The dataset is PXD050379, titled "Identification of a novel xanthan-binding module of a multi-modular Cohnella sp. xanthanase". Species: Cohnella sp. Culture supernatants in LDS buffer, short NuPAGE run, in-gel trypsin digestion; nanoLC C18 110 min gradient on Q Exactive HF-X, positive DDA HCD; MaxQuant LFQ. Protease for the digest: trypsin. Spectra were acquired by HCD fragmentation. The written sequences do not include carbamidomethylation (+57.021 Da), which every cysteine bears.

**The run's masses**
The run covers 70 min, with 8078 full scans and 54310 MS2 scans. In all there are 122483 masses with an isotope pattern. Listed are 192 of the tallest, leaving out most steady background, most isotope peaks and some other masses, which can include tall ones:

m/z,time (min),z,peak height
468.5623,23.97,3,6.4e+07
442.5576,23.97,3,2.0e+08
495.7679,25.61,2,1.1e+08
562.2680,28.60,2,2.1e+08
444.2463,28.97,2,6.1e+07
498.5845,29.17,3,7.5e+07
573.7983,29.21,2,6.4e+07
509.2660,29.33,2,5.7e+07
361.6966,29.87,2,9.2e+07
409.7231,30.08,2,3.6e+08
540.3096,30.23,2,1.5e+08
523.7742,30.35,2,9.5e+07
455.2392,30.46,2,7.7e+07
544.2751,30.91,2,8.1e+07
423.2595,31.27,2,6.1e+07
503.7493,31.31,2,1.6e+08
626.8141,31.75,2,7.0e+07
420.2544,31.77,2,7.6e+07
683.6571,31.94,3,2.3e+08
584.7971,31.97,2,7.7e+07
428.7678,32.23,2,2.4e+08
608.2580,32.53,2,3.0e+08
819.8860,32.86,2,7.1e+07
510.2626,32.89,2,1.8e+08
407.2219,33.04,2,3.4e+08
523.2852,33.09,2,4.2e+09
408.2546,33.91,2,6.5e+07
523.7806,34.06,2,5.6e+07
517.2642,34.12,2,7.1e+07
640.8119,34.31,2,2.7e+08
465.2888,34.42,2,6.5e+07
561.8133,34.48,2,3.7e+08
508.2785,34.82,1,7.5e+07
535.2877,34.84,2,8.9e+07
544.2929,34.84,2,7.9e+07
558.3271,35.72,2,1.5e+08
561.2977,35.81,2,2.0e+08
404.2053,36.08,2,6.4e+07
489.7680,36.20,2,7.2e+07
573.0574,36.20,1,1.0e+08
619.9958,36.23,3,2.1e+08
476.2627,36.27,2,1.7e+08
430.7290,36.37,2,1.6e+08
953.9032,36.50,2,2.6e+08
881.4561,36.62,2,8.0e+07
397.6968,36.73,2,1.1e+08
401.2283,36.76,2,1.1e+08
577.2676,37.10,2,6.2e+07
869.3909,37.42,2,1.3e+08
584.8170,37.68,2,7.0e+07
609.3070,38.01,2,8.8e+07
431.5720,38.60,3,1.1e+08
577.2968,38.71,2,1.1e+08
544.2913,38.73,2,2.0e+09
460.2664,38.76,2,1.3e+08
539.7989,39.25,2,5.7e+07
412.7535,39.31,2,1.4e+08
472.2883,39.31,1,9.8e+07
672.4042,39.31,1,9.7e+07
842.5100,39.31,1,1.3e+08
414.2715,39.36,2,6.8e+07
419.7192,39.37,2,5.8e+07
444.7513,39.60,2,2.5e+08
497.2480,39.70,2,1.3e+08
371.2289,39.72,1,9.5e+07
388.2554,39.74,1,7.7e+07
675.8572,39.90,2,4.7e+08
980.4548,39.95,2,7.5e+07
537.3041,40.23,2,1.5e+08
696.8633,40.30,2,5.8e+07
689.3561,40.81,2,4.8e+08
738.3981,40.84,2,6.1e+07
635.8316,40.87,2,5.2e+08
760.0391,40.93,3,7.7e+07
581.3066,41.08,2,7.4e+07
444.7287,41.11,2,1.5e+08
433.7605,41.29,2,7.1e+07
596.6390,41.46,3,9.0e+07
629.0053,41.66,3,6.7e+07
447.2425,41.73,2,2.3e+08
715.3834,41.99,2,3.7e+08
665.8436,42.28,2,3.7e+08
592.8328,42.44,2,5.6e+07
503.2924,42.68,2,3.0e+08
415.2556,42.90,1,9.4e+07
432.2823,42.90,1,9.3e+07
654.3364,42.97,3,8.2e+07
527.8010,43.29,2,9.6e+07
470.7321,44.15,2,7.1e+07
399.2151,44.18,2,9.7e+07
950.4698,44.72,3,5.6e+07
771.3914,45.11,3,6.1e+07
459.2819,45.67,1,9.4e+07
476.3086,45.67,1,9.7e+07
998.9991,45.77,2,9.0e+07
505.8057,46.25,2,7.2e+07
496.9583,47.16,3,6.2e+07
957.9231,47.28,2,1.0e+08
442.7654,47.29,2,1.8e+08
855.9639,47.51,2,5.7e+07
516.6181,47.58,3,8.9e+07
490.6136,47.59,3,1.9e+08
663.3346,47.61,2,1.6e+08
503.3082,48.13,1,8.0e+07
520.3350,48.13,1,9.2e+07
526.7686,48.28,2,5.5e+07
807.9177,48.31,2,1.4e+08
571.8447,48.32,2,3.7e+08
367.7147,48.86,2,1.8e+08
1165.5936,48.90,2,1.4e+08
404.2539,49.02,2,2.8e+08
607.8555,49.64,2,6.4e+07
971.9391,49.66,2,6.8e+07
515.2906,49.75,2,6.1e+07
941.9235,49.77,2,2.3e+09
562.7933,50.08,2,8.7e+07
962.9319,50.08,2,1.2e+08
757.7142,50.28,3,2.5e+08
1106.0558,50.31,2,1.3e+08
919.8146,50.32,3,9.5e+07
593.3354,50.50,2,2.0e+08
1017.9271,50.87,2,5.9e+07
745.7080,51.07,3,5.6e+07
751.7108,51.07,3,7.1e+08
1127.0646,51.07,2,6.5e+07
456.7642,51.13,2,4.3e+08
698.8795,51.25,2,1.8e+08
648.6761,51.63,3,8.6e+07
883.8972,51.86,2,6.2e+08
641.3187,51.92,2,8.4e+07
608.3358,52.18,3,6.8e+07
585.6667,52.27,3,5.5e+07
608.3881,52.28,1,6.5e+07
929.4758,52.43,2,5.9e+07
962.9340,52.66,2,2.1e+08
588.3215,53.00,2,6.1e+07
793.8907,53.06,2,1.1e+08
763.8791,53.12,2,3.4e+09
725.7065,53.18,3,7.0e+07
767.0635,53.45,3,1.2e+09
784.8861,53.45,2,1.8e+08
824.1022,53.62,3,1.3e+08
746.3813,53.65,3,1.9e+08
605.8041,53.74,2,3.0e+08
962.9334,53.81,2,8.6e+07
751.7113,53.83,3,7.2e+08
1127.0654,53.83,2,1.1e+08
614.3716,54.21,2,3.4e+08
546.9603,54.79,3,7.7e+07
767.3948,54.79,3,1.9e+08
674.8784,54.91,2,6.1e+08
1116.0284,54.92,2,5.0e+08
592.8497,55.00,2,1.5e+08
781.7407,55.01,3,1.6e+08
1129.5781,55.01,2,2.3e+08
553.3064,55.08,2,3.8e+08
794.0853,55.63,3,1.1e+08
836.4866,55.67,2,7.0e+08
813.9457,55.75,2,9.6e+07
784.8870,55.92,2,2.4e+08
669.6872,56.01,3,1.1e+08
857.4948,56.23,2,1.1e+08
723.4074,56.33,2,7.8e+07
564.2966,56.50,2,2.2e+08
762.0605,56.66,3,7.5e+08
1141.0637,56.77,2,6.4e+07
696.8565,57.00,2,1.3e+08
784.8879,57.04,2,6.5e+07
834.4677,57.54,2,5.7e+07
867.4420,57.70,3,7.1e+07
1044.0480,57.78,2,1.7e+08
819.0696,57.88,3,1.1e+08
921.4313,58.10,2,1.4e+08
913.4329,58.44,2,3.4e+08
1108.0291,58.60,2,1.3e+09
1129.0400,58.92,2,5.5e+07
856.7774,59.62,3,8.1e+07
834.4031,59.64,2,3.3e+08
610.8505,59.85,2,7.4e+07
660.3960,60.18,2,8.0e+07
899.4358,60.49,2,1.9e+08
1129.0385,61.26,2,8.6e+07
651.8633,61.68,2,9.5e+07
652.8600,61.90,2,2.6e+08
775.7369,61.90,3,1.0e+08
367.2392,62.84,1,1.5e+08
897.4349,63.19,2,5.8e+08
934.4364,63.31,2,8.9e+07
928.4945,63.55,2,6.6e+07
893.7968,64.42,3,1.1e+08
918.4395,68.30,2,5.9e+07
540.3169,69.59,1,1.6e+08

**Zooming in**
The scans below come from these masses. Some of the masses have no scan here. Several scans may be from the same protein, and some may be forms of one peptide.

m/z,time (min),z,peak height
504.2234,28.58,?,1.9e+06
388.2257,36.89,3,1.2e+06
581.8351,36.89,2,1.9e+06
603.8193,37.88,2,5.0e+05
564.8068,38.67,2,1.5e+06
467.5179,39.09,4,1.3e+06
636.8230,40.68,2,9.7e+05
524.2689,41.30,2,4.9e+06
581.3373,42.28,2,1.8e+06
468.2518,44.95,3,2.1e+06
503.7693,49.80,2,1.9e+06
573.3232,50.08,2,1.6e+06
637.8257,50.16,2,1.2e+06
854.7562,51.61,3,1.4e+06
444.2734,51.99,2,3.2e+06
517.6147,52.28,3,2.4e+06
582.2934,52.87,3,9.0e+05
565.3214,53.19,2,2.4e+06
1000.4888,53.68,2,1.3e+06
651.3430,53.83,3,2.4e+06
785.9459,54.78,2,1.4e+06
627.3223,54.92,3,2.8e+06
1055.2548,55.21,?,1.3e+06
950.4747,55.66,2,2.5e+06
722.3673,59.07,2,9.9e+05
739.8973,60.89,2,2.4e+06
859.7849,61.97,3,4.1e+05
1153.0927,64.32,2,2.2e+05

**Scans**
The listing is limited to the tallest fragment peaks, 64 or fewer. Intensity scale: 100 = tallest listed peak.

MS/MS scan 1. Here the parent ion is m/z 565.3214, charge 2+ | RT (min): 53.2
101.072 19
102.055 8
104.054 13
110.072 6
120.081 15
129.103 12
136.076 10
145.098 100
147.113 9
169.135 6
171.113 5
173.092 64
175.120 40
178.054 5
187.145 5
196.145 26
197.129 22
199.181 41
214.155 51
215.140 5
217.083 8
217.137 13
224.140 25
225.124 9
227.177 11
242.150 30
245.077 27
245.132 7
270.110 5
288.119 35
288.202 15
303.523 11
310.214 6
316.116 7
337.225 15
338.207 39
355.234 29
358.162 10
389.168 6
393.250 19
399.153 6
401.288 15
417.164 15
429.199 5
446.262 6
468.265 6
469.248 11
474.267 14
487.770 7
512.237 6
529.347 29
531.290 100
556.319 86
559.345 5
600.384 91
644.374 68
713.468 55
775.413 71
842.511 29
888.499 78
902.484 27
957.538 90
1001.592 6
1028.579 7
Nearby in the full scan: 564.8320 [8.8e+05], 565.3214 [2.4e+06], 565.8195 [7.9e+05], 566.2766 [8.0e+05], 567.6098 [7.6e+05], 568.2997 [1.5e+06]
Best hit: QLLMIGGLER (45%); alternatively QLLMIGGIER (45%)
Peaks accounted for, taking the likeliest candidate: 101.072 (a1) | 102.055 (E immonium) | 104.054 (M immonium) | 171.113 (internal IG) | 175.120 (y1) | 199.181 (internal LL-CO) | 214.155 (a2) | 217.137 (internal LM-CO) | 224.140 (b2-H2O) | 225.124 (b2-NH3) | 227.177 (internal LL) | 242.150 (b2) | 245.132 (internal LM) | 337.225 (b3-H2O) | 338.207 (b3-NH3) | 355.234 (b3) | 468.265 (b4-H2O) | 469.248 (b4-NH3) | 474.267 (y4) | 531.290 (y5) | 556.319 (precursor-H2O 2+) | 644.374 (y6) | 775.413 (y7) | 888.499 (y8) | 1001.592 (y9)

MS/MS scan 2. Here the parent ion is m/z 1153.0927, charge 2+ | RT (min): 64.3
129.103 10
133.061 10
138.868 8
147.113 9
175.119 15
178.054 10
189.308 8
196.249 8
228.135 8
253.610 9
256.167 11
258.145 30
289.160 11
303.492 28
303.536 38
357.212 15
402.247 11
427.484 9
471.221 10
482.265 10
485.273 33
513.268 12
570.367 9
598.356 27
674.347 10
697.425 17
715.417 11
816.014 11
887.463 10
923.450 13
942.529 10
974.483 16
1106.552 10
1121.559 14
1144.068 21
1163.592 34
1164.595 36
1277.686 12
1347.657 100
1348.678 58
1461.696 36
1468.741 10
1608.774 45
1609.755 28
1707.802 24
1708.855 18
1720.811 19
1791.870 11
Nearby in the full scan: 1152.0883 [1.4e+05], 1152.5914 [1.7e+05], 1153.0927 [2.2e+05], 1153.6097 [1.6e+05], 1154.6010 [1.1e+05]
Best hit: SGIVQIVFNPEFSGDALELGGR (90%)
Peaks accounted for: 175.119 (y1) | 228.135 (internal VQ) | 258.145 (b3) | 289.160 (y3) | 357.212 (b4) | 402.247 (y4) | 485.273 (b5) | 598.356 (b6) | 697.425 (b7) | 715.417 (y7) | 887.463 (y9) | 974.483 (y10) | 1121.559 (y11) | 1347.657 (y13) | 1461.696 (y14) | 1608.774 (y15)

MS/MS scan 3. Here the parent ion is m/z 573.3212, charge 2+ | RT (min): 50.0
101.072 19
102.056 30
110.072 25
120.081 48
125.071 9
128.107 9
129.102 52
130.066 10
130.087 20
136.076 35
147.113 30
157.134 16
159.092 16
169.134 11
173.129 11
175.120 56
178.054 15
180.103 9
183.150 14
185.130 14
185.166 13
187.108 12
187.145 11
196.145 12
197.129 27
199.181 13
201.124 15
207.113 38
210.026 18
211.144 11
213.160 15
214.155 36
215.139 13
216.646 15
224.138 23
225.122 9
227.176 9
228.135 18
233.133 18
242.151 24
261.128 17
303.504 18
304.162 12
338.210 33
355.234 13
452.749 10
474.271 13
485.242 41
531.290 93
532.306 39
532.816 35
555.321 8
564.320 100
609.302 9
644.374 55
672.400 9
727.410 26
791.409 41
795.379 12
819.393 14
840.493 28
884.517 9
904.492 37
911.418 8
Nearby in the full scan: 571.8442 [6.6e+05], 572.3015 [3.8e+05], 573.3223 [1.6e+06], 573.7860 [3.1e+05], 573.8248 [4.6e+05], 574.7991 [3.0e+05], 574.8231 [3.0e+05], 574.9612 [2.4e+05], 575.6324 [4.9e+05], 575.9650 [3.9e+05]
Best hit: QLLM(+15.99)IGGLER (50%); alternatively QLLM(+15.99)IGGIER (50%)
Peaks accounted for, taking the likeliest candidate: 101.072 (a1) | 102.056 (E immonium) | 175.120 (y1) | 199.181 (internal LL-CO) | 214.155 (a2) | 224.138 (b2-H2O) | 225.122 (b2-NH3) | 227.176 (internal LL) | 228.135 (internal IGG) | 233.133 (internal LM(+15.99)-CO) | 242.151 (b2) | 261.128 (internal LM(+15.99)) | 304.162 (y2) | 338.210 (b3-NH3) | 355.234 (b3) | 452.749 (y8 2+) | 474.271 (y4) | 485.242 (b4-NH3) | 531.290 (y5) | 564.320 (precursor-H2O 2+) | 644.374 (y6) | 727.410 (y7-CH4SO) | 791.409 (y7) | 840.493 (y8-CH4SO) | 904.492 (y8)

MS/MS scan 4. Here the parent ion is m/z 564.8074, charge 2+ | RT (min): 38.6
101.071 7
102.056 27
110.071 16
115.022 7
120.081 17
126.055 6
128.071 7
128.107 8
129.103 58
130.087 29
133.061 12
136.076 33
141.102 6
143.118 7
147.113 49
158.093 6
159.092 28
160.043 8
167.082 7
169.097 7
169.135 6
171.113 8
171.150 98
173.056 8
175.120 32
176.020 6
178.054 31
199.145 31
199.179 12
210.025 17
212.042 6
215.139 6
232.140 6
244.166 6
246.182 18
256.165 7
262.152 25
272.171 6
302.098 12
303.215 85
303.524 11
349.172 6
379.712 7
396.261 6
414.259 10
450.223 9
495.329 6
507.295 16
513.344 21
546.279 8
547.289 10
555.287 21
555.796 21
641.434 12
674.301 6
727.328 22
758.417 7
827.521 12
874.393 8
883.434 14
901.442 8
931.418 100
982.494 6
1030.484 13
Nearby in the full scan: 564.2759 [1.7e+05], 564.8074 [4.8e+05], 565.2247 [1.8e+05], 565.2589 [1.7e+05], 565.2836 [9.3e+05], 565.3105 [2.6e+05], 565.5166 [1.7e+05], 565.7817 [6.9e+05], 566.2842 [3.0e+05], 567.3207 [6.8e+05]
Best hit: DGEWKGPIVK (95%)
Peaks accounted for: 102.056 (E immonium) | 129.103 (y1-H2O) | 130.087 (y1-NH3) | 147.113 (y1) | 159.092 (W immonium) | 173.056 (b2) | 246.182 (y2) | 302.098 (b3) | 396.261 (internal KGPI) | 414.259 (y7 2+) | 507.295 (y9 2+) | 513.344 (y5) | 555.796 (precursor-H2O 2+) | 641.434 (y6) | 827.521 (y7) | 883.434 (b8) | 982.494 (b9)

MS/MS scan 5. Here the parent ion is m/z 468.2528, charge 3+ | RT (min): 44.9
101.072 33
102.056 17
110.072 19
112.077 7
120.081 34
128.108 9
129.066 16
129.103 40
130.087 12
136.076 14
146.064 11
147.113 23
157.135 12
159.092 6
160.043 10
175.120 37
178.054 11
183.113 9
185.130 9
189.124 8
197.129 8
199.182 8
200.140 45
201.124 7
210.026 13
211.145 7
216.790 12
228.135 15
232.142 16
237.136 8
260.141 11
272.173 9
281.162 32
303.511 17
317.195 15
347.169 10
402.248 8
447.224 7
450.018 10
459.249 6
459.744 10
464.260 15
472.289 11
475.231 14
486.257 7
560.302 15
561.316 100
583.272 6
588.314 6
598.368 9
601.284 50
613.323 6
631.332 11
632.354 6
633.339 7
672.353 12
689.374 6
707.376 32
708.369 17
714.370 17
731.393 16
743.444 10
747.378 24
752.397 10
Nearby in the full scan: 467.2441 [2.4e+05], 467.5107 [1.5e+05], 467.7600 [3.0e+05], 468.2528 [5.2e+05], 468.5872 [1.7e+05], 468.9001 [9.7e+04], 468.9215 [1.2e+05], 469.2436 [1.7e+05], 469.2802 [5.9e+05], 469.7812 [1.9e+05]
Best hit: KELDDLQPFAAR (99%)
Peaks accounted for: 101.072 (Q immonium) | 102.056 (E immonium) | 120.081 (F immonium) | 175.120 (y1) | 281.162 (y5 2+) | 317.195 (y3) | 459.249 (y8 2+) | 464.260 (y4) | 486.257 (b4) | 561.316 (y5) | 583.272 (b5-H2O) | 601.284 (b5) | 672.353 (y6-NH3) | 689.374 (y6) | 714.370 (b6)

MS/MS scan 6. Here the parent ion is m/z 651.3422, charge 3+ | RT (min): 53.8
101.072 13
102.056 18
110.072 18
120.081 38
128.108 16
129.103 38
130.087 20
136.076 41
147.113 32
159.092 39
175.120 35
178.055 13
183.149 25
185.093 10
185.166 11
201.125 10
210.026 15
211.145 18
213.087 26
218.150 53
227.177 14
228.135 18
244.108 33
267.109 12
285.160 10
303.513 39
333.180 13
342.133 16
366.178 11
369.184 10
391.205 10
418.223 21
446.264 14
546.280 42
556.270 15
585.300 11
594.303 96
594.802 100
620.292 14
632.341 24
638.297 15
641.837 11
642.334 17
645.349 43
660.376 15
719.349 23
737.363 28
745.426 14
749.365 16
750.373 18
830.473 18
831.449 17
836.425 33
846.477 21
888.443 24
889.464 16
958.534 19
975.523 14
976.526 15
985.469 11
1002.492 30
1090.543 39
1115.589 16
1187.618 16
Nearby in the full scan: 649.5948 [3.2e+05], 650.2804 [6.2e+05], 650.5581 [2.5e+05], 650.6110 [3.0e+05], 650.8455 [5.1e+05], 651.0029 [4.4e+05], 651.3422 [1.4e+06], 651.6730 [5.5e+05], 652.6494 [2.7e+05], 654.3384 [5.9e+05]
Best hit: EHVGQSVVLNGWVQGWR at M+1 (99%)
Peaks accounted for: 101.072 (Q immonium) | 102.056 (a1) | 110.072 (H immonium) | 159.092 (W immonium) | 175.120 (y1) | 267.109 (b2) | 285.160 (internal VGQ) | 366.178 (b3) | 369.184 (b7 2+) | 418.223 (y3) | 546.280 (y4) | 638.297 (b6) | 645.349 (y5) | 719.349 (b7-H2O) | 737.363 (b7) | 836.425 (b8) | 888.443 (y7) | 985.469 (y8-NH3) | 1002.492 (y8) | 1115.589 (y9)

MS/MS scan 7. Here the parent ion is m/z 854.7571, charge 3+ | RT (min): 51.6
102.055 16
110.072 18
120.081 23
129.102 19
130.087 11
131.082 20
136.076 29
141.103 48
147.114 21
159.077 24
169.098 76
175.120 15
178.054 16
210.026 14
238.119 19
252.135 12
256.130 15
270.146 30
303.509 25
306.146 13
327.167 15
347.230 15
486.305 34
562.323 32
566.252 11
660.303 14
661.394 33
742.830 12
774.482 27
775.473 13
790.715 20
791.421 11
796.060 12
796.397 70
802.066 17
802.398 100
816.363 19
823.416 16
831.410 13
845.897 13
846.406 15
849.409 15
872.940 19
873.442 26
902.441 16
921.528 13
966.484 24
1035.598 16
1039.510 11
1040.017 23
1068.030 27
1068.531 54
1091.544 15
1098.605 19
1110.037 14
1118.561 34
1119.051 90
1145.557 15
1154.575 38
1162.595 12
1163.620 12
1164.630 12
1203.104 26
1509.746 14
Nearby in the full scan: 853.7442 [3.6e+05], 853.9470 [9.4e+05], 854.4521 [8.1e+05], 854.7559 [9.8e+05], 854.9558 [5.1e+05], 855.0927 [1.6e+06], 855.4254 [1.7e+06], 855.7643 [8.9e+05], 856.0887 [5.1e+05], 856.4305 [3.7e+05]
Best hit: ASPATGFADVHADEQNYIVTQSLK (90%)
Peaks accounted for: 102.055 (E immonium) | 110.072 (H immonium) | 120.081 (F immonium) | 129.102 (y1-H2O) | 130.087 (y1-NH3) | 131.082 (a2) | 136.076 (Y immonium) | 147.114 (y1) | 159.077 (b2) | 238.119 (b3-H2O) | 252.135 (internal PAT-H2O) | 256.130 (b3) | 270.146 (internal PAT) | 306.146 (internal TGF) | 327.167 (b4) | 347.230 (y3) | 802.066 (y22 3+) | 823.416 (y14 2+) | 872.940 (y15 2+) | 873.442 (y15 2+ 13C) | 1039.510 (y18 2+) | 1040.017 (y18 2+ 13C) | 1068.030 (y19 2+) | 1068.531 (y19 2+ 13C) | 1110.037 (y20-NH3 2+) | 1118.561 (y20 2+) | 1145.557 (y21-NH3 2+)

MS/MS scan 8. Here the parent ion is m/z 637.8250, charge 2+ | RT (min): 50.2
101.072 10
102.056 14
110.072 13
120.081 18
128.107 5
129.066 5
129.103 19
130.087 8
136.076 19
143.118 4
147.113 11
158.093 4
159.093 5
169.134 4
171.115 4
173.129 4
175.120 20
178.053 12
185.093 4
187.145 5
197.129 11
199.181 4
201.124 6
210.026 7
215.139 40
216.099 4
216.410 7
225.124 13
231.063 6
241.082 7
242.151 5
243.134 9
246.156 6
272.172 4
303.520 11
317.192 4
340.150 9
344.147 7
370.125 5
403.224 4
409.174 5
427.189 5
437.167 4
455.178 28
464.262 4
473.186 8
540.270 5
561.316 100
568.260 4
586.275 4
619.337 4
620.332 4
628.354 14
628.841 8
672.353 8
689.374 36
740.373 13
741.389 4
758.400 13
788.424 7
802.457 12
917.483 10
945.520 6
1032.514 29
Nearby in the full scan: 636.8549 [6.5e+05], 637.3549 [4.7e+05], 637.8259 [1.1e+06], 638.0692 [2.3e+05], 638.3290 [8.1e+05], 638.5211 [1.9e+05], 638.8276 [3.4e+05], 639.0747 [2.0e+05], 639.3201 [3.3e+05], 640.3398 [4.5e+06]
Relative to scan 5, the neutral mass is about 128.10 Da lighter. Shared peaks include scan 5's y1, y3, y4, y5 and y6. Shifted by that mass: that scan's b5 to 473.186 (b4 here), b6 to 586.275 (b5 here).
Best hit: ELDDLQPFAAR (99%)
Peaks accounted for: 101.072 (Q immonium) | 102.056 (a1) | 120.081 (F immonium) | 158.093 (y1-NH3) | 175.120 (y1) | 215.139 (a2) | 225.124 (b2-H2O) | 231.063 (internal DD) | 242.151 (internal LQ) | 243.134 (b2) | 246.156 (y2) | 317.192 (y3) | 340.150 (b3-H2O) | 344.147 (internal LDD) | 455.178 (b4-H2O) | 464.262 (y4) | 473.186 (b4) | 561.316 (y5) | 568.260 (b5-H2O) | 586.275 (b5) | 672.353 (y6-NH3) | 689.374 (y6) | 802.457 (y7) | 917.483 (y8) | 1032.514 (y9)

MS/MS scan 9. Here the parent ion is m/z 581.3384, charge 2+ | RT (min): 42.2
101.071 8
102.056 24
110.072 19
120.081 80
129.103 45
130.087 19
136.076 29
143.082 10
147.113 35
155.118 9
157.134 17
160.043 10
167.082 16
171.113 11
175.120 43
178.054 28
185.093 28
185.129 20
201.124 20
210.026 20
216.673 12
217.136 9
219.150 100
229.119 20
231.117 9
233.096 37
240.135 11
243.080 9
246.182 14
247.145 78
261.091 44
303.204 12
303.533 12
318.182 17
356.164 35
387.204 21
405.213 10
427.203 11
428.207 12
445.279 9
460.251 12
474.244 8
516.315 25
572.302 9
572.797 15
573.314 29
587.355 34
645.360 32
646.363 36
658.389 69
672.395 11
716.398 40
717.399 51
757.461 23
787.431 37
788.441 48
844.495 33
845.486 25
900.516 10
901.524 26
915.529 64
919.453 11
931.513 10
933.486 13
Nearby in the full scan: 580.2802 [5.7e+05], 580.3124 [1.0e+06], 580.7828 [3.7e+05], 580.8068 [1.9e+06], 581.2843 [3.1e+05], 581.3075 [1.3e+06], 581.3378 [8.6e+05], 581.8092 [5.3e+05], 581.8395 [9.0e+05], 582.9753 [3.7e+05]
Best hit: VFASVAAGGGVVK (99%)
Peaks accounted for: 120.081 (F immonium) | 129.103 (y1-H2O) | 130.087 (y1-NH3) | 147.113 (y1) | 219.150 (a2) | 246.182 (y2) | 247.145 (b2) | 318.182 (b3) | 387.204 (b4-H2O) | 405.213 (b4) | 516.315 (y6) | 587.355 (y7) | 646.363 (b7) | 658.389 (y8) | 757.461 (y9) | 844.495 (y10) | 915.529 (y11)

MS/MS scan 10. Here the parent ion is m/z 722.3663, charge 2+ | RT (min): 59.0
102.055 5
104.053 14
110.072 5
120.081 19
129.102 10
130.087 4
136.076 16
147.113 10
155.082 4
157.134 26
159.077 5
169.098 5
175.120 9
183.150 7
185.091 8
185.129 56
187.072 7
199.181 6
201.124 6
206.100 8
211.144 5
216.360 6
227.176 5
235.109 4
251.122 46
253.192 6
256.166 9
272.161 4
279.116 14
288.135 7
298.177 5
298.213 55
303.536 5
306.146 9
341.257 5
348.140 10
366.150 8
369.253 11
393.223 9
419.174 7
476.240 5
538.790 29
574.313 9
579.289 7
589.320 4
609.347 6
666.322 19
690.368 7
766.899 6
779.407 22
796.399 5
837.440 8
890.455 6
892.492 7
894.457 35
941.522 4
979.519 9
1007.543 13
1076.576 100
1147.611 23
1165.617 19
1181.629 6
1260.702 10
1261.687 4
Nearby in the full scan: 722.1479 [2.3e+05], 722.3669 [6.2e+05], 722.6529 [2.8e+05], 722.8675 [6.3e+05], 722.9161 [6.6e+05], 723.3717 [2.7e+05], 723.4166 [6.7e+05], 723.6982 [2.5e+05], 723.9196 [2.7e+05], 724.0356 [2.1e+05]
Best hit: MFSALGFTLEEAK (99%)
Peaks accounted for: 102.055 (E immonium) | 104.053 (M immonium) | 120.081 (F immonium) | 129.102 (y1-H2O) | 130.087 (y1-NH3) | 147.113 (y1) | 201.124 (y2-NH3) | 251.122 (a2) | 272.161 (internal SAL) | 279.116 (b2) | 288.135 (internal FSA-H2O) | 306.146 (internal FSA) | 348.140 (b3-H2O) | 366.150 (b3) | 419.174 (b4-H2O) | 476.240 (y4) | 589.320 (y5) | 690.368 (y6) | 837.440 (y7) | 894.457 (y8) | 1007.543 (y9) | 1147.611 (y11-H2O) | 1165.617 (y11)

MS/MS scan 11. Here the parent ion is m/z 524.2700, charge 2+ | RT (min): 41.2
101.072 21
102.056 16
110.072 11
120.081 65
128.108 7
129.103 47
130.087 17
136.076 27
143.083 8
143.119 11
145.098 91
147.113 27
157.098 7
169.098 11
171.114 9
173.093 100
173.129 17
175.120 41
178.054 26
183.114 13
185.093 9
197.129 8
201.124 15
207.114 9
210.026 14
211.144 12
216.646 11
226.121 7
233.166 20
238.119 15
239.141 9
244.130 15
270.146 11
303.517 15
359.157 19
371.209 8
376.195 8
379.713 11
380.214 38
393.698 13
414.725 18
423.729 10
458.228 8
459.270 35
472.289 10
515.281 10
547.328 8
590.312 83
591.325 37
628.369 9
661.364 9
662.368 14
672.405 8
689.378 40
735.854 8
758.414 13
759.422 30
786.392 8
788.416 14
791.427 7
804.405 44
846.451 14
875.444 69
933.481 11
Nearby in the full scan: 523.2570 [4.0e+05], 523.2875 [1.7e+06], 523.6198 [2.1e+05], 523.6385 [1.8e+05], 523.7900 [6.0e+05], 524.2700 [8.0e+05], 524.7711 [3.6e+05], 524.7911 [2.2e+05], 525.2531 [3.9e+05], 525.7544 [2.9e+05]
Best hit: TAADVMGNLR (99%)
Peaks accounted for: 143.083 (internal AA) | 145.098 (a2) | 173.093 (b2) | 175.120 (y1) | 226.121 (b3-H2O) | 244.130 (b3) | 359.157 (b4) | 393.698 (y7-H2O 2+) | 458.228 (b5) | 459.270 (y4) | 590.312 (y5) | 689.378 (y6) | 786.392 (y7-H2O) | 804.405 (y7) | 875.444 (y8)

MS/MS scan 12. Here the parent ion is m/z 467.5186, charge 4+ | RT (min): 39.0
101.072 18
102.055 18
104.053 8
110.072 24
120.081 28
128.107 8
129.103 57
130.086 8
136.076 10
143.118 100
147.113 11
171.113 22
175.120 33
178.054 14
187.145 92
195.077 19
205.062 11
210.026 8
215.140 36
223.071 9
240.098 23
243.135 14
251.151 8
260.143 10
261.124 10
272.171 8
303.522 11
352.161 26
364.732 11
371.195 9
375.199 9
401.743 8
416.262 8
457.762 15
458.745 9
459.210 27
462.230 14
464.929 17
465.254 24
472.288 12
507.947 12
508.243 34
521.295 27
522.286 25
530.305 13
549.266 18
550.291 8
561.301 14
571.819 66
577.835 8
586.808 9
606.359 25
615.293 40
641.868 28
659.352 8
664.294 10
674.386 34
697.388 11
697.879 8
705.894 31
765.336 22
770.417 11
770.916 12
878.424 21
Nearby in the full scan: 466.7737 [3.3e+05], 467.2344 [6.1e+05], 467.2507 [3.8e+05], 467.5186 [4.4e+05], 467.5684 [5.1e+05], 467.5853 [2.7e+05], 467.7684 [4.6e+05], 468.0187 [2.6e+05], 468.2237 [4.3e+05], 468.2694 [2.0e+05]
Best hit: no confident match

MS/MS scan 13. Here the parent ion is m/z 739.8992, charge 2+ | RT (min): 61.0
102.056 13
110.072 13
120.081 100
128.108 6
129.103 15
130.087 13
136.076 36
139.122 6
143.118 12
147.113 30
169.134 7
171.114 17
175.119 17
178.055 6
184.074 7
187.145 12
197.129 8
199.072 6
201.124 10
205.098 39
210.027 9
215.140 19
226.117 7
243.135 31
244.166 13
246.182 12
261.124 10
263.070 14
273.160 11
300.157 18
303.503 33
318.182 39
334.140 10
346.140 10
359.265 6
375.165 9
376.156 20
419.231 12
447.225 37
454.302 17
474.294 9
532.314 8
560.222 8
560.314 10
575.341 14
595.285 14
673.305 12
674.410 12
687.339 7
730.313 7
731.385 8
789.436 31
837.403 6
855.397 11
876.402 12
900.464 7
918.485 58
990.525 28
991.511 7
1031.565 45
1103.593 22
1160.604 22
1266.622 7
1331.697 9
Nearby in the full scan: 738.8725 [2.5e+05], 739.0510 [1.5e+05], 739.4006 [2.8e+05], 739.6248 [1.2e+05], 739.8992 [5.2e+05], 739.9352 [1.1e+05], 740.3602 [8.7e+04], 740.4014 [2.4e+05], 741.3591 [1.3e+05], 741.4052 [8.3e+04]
Best hit: FGLEIEDVTDIVK at M+1 (99%)
Peaks accounted for: 102.056 (E immonium) | 120.081 (F immonium) | 129.103 (y1-H2O) | 130.087 (y1-NH3) | 143.118 (internal GL-CO) | 147.113 (y1) | 171.114 (internal GL) | 201.124 (internal VT) | 205.098 (b2) | 215.140 (internal LE-CO) | 243.135 (internal LE) | 246.182 (y2) | 300.157 (internal GLE) | 318.182 (b3) | 359.265 (y3) | 419.231 (a4) | 447.225 (b4) | 474.294 (y4) | 532.314 (a5) | 560.314 (b5) | 575.341 (y5) | 674.410 (y6) | 789.436 (y7) | 900.464 (y8-H2O) | 918.485 (y8) | 1031.565 (y9) | 1160.604 (y10)

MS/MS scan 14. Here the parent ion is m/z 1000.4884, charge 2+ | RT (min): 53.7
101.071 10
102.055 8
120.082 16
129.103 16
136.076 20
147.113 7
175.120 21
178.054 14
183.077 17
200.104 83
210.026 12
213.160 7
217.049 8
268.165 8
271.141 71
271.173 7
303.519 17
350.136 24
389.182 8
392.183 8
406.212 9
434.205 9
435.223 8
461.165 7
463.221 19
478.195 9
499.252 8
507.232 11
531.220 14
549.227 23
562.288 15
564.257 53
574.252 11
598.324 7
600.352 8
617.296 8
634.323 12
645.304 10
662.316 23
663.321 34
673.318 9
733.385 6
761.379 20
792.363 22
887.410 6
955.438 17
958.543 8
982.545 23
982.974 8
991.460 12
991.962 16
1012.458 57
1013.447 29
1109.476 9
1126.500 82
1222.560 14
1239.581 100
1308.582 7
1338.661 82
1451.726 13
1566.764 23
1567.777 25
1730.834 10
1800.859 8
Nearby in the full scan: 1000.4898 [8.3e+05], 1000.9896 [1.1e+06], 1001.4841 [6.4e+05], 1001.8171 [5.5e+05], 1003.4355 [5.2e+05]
Best hit: AQAYDIVLNGYEVGGGSMR (99%)
Peaks accounted for: 101.071 (Q immonium) | 102.055 (E immonium) | 136.076 (Y immonium) | 175.120 (y1) | 183.077 (b2-NH3) | 200.104 (b2) | 213.160 (internal IV) | 271.141 (b3) | 350.136 (internal AYD) | 392.183 (internal YDI) | 406.212 (a4) | 434.205 (b4) | 463.221 (internal AYDI) | 478.195 (internal QAYD) | 507.232 (y5) | 531.220 (b5-H2O) | 549.227 (b5) | 564.257 (y6) | 634.323 (a6) | 645.304 (y7-H2O) | 662.316 (b6) | 663.321 (y7) | 733.385 (a7) | 761.379 (b7) | 792.363 (y8) | 955.438 (y9) | 991.460 (precursor-H2O 2+) | 991.962 (precursor-NH3 2+) | 1012.458 (y10) | 1109.476 (y11-NH3) | 1126.500 (y11) | 1222.560 (y12-NH3) | 1239.581 (y12) | 1338.661 (y13) | 1451.726 (y14) | 1566.764 (y15) | 1567.777 (y15 13C) | 1800.859 (y17)

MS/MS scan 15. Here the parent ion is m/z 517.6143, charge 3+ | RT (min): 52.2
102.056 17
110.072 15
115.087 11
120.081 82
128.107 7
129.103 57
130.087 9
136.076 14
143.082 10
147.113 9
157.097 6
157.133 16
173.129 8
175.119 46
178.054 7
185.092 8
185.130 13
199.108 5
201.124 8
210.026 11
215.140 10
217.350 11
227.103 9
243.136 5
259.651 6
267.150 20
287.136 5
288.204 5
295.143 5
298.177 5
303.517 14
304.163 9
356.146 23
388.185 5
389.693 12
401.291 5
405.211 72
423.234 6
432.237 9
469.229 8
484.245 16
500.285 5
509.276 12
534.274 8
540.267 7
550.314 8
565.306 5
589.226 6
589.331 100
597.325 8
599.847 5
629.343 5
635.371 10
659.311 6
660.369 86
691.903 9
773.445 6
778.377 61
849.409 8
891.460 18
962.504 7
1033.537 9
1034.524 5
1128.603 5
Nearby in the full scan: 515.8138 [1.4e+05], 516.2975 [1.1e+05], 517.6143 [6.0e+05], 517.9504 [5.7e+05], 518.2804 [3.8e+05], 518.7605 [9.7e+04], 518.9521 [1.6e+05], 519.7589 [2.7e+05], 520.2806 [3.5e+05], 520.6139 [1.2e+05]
Best hit: FFKPEEIAALTER (99%)
Peaks accounted for: 102.056 (E immonium) | 115.087 (internal AA-CO) | 120.081 (F immonium) | 143.082 (internal AA) | 157.133 (internal IA-CO) | 175.119 (y1) | 185.130 (internal IA) | 199.108 (internal PE-CO) | 215.140 (internal LT) | 227.103 (internal PE) | 243.136 (internal EI) | 259.651 (y4 2+) | 267.150 (a2) | 287.136 (y2-NH3) | 295.143 (b2) | 304.163 (y2) | 356.146 (internal PEE) | 388.185 (y3-NH3) | 389.693 (b6 2+) | 405.211 (y3) | 469.229 (internal PEEI) | 484.245 (internal KPEE) | 500.285 (y4-H2O) | 540.267 (internal PEEIA) | 565.306 (b10-NH3 2+) | 589.331 (y5) | 660.369 (y6) | 773.445 (y7) | 778.377 (b6) | 891.460 (b7) | 962.504 (b8) | 1033.537 (b9) | 1128.603 (y10)

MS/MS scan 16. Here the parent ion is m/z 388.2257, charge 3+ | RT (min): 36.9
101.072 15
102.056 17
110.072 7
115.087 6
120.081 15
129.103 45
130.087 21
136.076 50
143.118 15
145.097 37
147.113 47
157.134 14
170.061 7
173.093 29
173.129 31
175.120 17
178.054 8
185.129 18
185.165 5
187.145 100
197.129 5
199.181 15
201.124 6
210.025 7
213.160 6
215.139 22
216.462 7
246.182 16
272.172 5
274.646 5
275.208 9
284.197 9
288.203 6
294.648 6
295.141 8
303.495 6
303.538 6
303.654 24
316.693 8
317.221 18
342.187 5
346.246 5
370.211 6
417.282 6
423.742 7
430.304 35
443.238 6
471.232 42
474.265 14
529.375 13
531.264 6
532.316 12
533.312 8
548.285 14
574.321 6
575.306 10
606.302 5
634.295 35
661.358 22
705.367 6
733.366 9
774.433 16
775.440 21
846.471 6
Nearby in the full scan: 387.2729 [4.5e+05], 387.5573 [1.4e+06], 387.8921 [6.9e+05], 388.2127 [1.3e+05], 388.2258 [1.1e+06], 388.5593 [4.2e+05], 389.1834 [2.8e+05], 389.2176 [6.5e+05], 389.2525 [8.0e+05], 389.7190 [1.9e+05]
Best hit: ARNEYVLAVK (99%)
Peaks accounted for: 102.056 (E immonium) | 129.103 (y1-H2O) | 130.087 (y1-NH3) | 136.076 (Y immonium) | 147.113 (y1) | 246.182 (y2) | 284.197 (internal VLA) | 317.221 (y3) | 342.187 (b3) | 430.304 (y4) | 443.238 (a4) | 471.232 (b4) | 529.375 (y5) | 606.302 (a5) | 634.295 (b5) | 705.367 (a6) | 733.366 (b6)

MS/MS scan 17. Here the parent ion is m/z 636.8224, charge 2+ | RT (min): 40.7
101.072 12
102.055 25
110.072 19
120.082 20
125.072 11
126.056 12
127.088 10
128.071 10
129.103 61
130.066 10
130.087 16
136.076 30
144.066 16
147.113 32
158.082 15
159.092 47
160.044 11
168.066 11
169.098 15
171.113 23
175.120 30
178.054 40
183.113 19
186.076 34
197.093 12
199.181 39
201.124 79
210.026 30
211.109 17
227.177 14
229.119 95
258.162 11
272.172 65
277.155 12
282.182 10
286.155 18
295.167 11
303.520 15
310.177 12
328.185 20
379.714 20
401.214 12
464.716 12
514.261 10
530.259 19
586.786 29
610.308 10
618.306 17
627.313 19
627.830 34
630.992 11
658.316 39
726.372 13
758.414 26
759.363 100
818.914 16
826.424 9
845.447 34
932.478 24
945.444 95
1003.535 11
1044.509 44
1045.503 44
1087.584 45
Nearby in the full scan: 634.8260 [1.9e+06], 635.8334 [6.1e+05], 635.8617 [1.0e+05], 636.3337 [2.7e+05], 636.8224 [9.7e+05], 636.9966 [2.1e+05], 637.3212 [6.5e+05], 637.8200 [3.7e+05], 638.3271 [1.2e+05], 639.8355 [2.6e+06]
Best hit: EVVWTQEEPR (90%)
Peaks accounted for: 101.072 (Q immonium) | 102.055 (a1) | 159.092 (W immonium) | 175.120 (y1) | 201.124 (a2) | 211.109 (b2-H2O) | 229.119 (b2) | 258.162 (internal VW-CO) | 272.172 (y2) | 286.155 (internal VW) | 310.177 (b3-H2O) | 328.185 (b3) | 401.214 (y3) | 464.716 (y7-NH3 2+) | 514.261 (b4) | 530.259 (y4) | 658.316 (y5) | 759.363 (y6) | 945.444 (y7) | 1044.509 (y8)

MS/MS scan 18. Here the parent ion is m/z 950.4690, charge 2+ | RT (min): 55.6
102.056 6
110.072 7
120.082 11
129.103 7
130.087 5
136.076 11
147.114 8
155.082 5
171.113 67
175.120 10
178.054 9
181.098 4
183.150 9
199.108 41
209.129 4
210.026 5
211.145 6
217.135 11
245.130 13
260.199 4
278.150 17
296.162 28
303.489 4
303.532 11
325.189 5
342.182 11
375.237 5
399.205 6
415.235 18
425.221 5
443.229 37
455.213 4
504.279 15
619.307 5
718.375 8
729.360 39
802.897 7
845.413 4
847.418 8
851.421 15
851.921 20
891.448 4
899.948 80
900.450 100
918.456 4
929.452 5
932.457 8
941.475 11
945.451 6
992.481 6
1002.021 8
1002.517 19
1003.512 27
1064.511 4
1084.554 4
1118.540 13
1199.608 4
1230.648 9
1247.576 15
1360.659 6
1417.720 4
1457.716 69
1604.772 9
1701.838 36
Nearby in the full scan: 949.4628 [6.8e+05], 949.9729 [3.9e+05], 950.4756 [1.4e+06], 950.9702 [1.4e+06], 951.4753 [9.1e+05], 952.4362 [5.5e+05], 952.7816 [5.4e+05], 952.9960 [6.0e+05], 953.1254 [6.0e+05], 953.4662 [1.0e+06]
Best hit: TPPFPIEDGVEVDESLR (99%)
Peaks accounted for: 102.056 (E immonium) | 120.082 (F immonium) | 171.113 (a2) | 175.120 (y1) | 181.098 (b2-H2O) | 183.150 (internal PI-CO) | 199.108 (b2) | 211.145 (internal PI) | 217.135 (internal PF-CO) | 245.130 (internal PF) | 278.150 (b3-H2O) | 296.162 (b3) | 342.182 (internal PPF) | 375.237 (y3) | 415.235 (a4) | 425.221 (b4-H2O) | 443.229 (b4) | 455.213 (internal PIED) | 504.279 (y4) | 619.307 (y5) | 718.375 (y6) | 729.360 (y13 2+) | 802.897 (y14 2+) | 847.418 (y7) | 851.421 (y15 2+) | 851.921 (y15 2+ 13C) | 899.948 (y16 2+) | 900.450 (y16 2+ 13C) | 929.452 (y8-NH3) | 941.475 (precursor-H2O 2+) | 1003.512 (y9) | 1118.540 (y10) | 1247.576 (y11) | 1360.659 (y12) | 1457.716 (y13) | 1604.772 (y14) | 1701.838 (y15)

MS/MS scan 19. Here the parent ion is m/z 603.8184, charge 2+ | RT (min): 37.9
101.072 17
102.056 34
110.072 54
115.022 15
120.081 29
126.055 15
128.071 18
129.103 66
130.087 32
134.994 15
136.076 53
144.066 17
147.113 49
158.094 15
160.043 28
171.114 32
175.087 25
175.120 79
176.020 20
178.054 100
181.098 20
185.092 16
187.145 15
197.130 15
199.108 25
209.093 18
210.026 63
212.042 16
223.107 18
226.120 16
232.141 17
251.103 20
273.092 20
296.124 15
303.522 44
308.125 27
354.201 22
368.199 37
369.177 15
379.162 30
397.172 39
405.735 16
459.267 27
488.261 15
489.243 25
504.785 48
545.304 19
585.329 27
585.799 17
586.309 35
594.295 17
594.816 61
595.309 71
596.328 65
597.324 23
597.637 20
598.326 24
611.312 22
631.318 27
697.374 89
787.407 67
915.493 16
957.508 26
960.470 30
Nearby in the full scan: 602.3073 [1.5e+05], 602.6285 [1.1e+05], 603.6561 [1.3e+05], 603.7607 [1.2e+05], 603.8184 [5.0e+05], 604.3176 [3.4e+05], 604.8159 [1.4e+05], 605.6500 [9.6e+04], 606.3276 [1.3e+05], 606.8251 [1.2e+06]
Best hit: (-17.03)-QSPTLTHNLGR (99%)
Peaks accounted for: 101.072 (Q immonium) | 110.072 (H immonium) | 158.094 (y1-NH3) | 175.120 (y1) | 232.141 (y2) | 296.124 (b3) | 369.177 (a4) | 379.162 (b4-H2O) | 397.172 (b4) | 405.735 (y7 2+) | 459.267 (y4) | 504.785 (y9 2+) | 594.816 (precursor-H2O 2+) | 595.309 (precursor-NH3 2+) | 596.328 (y5) | 611.312 (b6) | 697.374 (y6)

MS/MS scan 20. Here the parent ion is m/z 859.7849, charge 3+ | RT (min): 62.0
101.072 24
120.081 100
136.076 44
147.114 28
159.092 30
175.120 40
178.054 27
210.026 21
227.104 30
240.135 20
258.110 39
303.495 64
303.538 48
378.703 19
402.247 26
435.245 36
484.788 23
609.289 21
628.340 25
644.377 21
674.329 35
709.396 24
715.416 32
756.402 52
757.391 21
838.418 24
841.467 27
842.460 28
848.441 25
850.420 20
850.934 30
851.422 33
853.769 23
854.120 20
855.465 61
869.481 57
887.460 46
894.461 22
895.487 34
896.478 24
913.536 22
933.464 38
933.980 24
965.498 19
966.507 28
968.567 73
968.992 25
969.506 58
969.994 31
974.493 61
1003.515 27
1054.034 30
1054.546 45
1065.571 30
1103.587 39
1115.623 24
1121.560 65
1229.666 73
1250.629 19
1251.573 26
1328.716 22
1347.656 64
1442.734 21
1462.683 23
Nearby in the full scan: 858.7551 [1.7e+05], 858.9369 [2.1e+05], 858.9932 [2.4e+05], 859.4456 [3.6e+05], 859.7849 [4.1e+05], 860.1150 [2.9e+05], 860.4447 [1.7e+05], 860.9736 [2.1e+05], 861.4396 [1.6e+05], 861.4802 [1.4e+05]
Best hit: DRSGIVQIVFNPEFSGDALELGGR at M+1 (99%)
Peaks accounted for: 101.072 (Q immonium) | 120.081 (F immonium) | 175.120 (y1) | 227.104 (internal PE) | 378.703 (b7 2+) | 402.247 (y4) | 435.245 (b8 2+) | 484.788 (b9 2+) | 628.340 (b6) | 644.377 (y6) | 674.329 (y13 2+) | 715.416 (y7) | 756.402 (b7) | 853.769 (precursor-NH3 3+) | 869.481 (b8) | 887.460 (y9) | 968.567 (b9) | 974.493 (y10) | 1115.623 (b10) | 1121.560 (y11) | 1229.666 (b11) | 1347.656 (y13)

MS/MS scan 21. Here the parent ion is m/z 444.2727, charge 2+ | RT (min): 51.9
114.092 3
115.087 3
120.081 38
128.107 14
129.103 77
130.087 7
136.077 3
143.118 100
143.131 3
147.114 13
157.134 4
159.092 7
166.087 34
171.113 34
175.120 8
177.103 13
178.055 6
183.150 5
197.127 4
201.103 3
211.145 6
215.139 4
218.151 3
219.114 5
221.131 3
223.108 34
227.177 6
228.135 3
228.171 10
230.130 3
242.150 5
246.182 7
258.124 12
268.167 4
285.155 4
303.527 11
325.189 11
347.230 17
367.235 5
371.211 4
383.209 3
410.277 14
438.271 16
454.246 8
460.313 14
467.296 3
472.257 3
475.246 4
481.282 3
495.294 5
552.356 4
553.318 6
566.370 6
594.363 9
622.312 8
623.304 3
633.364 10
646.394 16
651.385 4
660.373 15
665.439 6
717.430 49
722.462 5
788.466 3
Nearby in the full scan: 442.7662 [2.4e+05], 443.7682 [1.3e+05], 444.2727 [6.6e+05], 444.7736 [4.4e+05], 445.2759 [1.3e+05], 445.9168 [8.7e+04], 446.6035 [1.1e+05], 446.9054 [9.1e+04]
Best hit: GIAWITVK (95%)
Peaks accounted for: 129.103 (y1-H2O) | 130.087 (y1-NH3) | 143.118 (a2) | 147.114 (y1) | 159.092 (W immonium) | 171.113 (b2) | 228.171 (y2-H2O) | 242.150 (b3) | 246.182 (y2) | 347.230 (y3) | 371.211 (internal IAW) | 460.313 (y4) | 472.257 (internal AWIT) | 646.394 (y5) | 717.430 (y6)

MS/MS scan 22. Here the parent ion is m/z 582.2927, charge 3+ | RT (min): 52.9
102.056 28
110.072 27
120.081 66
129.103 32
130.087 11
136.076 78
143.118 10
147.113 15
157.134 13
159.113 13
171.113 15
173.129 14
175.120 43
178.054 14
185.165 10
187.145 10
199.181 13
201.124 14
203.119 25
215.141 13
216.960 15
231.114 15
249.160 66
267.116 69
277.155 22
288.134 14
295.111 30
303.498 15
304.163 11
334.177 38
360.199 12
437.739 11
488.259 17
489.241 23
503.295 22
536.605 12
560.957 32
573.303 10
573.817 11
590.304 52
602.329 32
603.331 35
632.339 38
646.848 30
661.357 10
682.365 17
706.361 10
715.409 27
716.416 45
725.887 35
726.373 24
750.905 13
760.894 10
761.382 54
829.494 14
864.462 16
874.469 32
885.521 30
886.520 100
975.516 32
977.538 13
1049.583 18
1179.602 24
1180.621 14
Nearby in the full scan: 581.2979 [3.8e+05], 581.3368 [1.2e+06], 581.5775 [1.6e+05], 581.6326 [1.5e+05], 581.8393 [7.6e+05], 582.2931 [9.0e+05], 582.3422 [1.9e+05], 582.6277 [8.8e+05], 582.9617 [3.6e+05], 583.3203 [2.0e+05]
Best hit: M(+15.99)FSALGFTLEEAKER (99%)
Peaks accounted for: 102.056 (E immonium) | 120.081 (F immonium) | 175.120 (y1) | 231.114 (b2-CH4SO) | 267.116 (a2) | 295.111 (b2) | 304.163 (y2) | 437.739 (y7 2+) | 488.259 (y8 2+) | 503.295 (y4) | 560.957 (precursor-CH4SO 3+) | 590.304 (y10 2+) | 632.339 (y5) | 646.848 (y11 2+) | 682.365 (y12 2+) | 706.361 (b7-CH4SO) | 725.887 (y13 2+) | 761.382 (y6) | 874.469 (y7) | 975.516 (y8) | 1179.602 (y10)
Further peaks fit a co-eluting peptide: LYGLLLEQGR [z=2] - 277.155 (b2) | 334.177 (b3) | 360.199 (y3) | 489.241 (y4) | 602.329 (y5) | 715.409 (y6) | 885.521 (y8)

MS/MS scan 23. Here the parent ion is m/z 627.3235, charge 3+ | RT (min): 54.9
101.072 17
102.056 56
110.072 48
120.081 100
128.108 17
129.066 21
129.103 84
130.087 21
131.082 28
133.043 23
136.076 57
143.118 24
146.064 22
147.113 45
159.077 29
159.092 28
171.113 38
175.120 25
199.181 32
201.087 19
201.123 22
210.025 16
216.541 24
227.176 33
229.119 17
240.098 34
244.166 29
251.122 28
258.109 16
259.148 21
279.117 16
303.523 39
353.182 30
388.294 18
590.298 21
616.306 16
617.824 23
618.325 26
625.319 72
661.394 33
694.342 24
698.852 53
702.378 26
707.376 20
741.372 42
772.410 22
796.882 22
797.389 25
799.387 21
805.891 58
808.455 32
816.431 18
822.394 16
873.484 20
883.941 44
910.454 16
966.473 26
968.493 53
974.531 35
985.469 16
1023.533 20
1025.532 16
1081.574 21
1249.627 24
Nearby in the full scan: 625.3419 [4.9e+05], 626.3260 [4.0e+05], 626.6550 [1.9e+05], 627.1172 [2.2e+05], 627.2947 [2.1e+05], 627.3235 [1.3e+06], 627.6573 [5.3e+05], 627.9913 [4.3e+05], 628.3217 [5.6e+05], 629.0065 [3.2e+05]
Best hit: LGVEDGDLLCFSADKLK (99%)
Peaks accounted for: 102.056 (E immonium) | 120.081 (F immonium) | 129.103 (y1-H2O) | 130.087 (y1-NH3) | 133.043 (C(cam) immonium) | 143.118 (a2) | 147.113 (y1) | 171.113 (b2) | 388.294 (y3) | 661.394 (y6) | 741.372 (y13 2+) | 796.882 (y14-H2O 2+) | 797.389 (y14-NH3 2+) | 799.387 (b8) | 805.891 (y14 2+) | 808.455 (y7) | 883.941 (y16 2+) | 968.493 (y8) | 1081.574 (y9)

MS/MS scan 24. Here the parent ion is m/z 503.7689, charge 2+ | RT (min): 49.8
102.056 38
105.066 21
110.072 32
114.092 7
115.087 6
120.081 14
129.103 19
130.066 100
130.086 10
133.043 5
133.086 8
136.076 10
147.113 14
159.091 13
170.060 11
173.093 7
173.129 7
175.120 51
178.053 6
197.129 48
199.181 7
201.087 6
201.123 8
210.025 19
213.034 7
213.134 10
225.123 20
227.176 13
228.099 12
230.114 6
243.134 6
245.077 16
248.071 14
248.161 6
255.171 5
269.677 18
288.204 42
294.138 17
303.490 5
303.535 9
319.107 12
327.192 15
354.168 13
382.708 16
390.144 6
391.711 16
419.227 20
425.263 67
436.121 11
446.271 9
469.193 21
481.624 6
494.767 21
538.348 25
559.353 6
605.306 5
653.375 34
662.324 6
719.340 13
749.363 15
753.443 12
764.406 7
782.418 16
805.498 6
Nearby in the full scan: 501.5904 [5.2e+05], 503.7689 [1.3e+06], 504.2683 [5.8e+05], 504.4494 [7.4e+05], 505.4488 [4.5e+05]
Best hit: (-17.03)-QLEDLHIR (99%)
Peaks accounted for: 102.056 (E immonium) | 110.072 (H immonium) | 175.120 (y1) | 197.129 (a2) | 225.123 (b2) | 243.134 (internal LE) | 245.077 (internal ED) | 269.677 (y4 2+) | 288.204 (y2) | 327.192 (y5 2+) | 354.168 (b3) | 382.708 (y6-H2O 2+) | 391.711 (y6 2+) | 425.263 (y3) | 469.193 (b4) | 494.767 (precursor-H2O 2+) | 538.348 (y4) | 653.375 (y5) | 719.340 (b6) | 764.406 (y6-H2O) | 782.418 (y6)

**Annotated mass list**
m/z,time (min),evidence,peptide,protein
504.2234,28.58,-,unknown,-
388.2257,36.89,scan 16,ARNEYVLAVK,aspS
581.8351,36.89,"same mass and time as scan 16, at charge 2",ARNEYVLAVK,aspS
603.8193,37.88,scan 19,(-17.03)-QSPTLTHNLGR,odhA
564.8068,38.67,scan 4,DGEWKGPIVK,aspS
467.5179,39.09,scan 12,unknown,-
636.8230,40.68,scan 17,EVVWTQEEPR,odhA
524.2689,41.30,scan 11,TAADVMGNLR,aspS
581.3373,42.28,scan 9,VFASVAAGGGVVK,aspS
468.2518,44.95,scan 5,KELDDLQPFAAR,aspS
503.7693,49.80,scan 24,(-17.03)-QLEDLHIR,aspS
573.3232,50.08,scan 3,QLLM(+15.99)IGGLER (I or L uncertain),aspS
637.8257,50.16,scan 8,ELDDLQPFAAR,aspS
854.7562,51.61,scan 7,ASPATGFADVHADEQNYIVTQSLK,odhA
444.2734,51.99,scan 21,GIAWITVK,aspS
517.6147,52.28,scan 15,FFKPEEIAALTER,a variant or close relative of aspS
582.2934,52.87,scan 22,M(+15.99)FSALGFTLEEAKER,aspS
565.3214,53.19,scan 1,QLLMIGGLER (I or L uncertain),aspS
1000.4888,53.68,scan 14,AQAYDIVLNGYEVGGGSMR,aspS
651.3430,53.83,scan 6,EHVGQSVVLNGWVQGWR at M+1,aspS
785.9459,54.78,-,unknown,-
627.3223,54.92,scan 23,LGVEDGDLLCFSADKLK,aspS
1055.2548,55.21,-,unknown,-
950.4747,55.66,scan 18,TPPFPIEDGVEVDESLR,aspS
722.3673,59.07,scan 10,MFSALGFTLEEAK,aspS
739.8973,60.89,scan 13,FGLEIEDVTDIVK at M+1,aspS
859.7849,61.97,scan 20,DRSGIVQIVFNPEFSGDALELGGR at M+1,aspS
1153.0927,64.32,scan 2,SGIVQIVFNPEFSGDALELGGR,aspS

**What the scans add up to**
- Scans 1, 2, 3, 4, 5, 6, 8, 9, 10, 11, 13, 14, 15, 16, 18, 20, 21, 22, 23 and 24: 19 peptides of Aspartate--tRNA ligase (aspS, A0ABT6TDL2, Cohnella hashimotonis) or of its close relatives.
- Scans 7, 17 and 19: 3 peptides of 2-oxoglutarate dehydrogenase E1 component (odhA, A0ABT6TET2, Cohnella hashimotonis). These scans cover residues 883-892 and 923-957 of its 957 residues.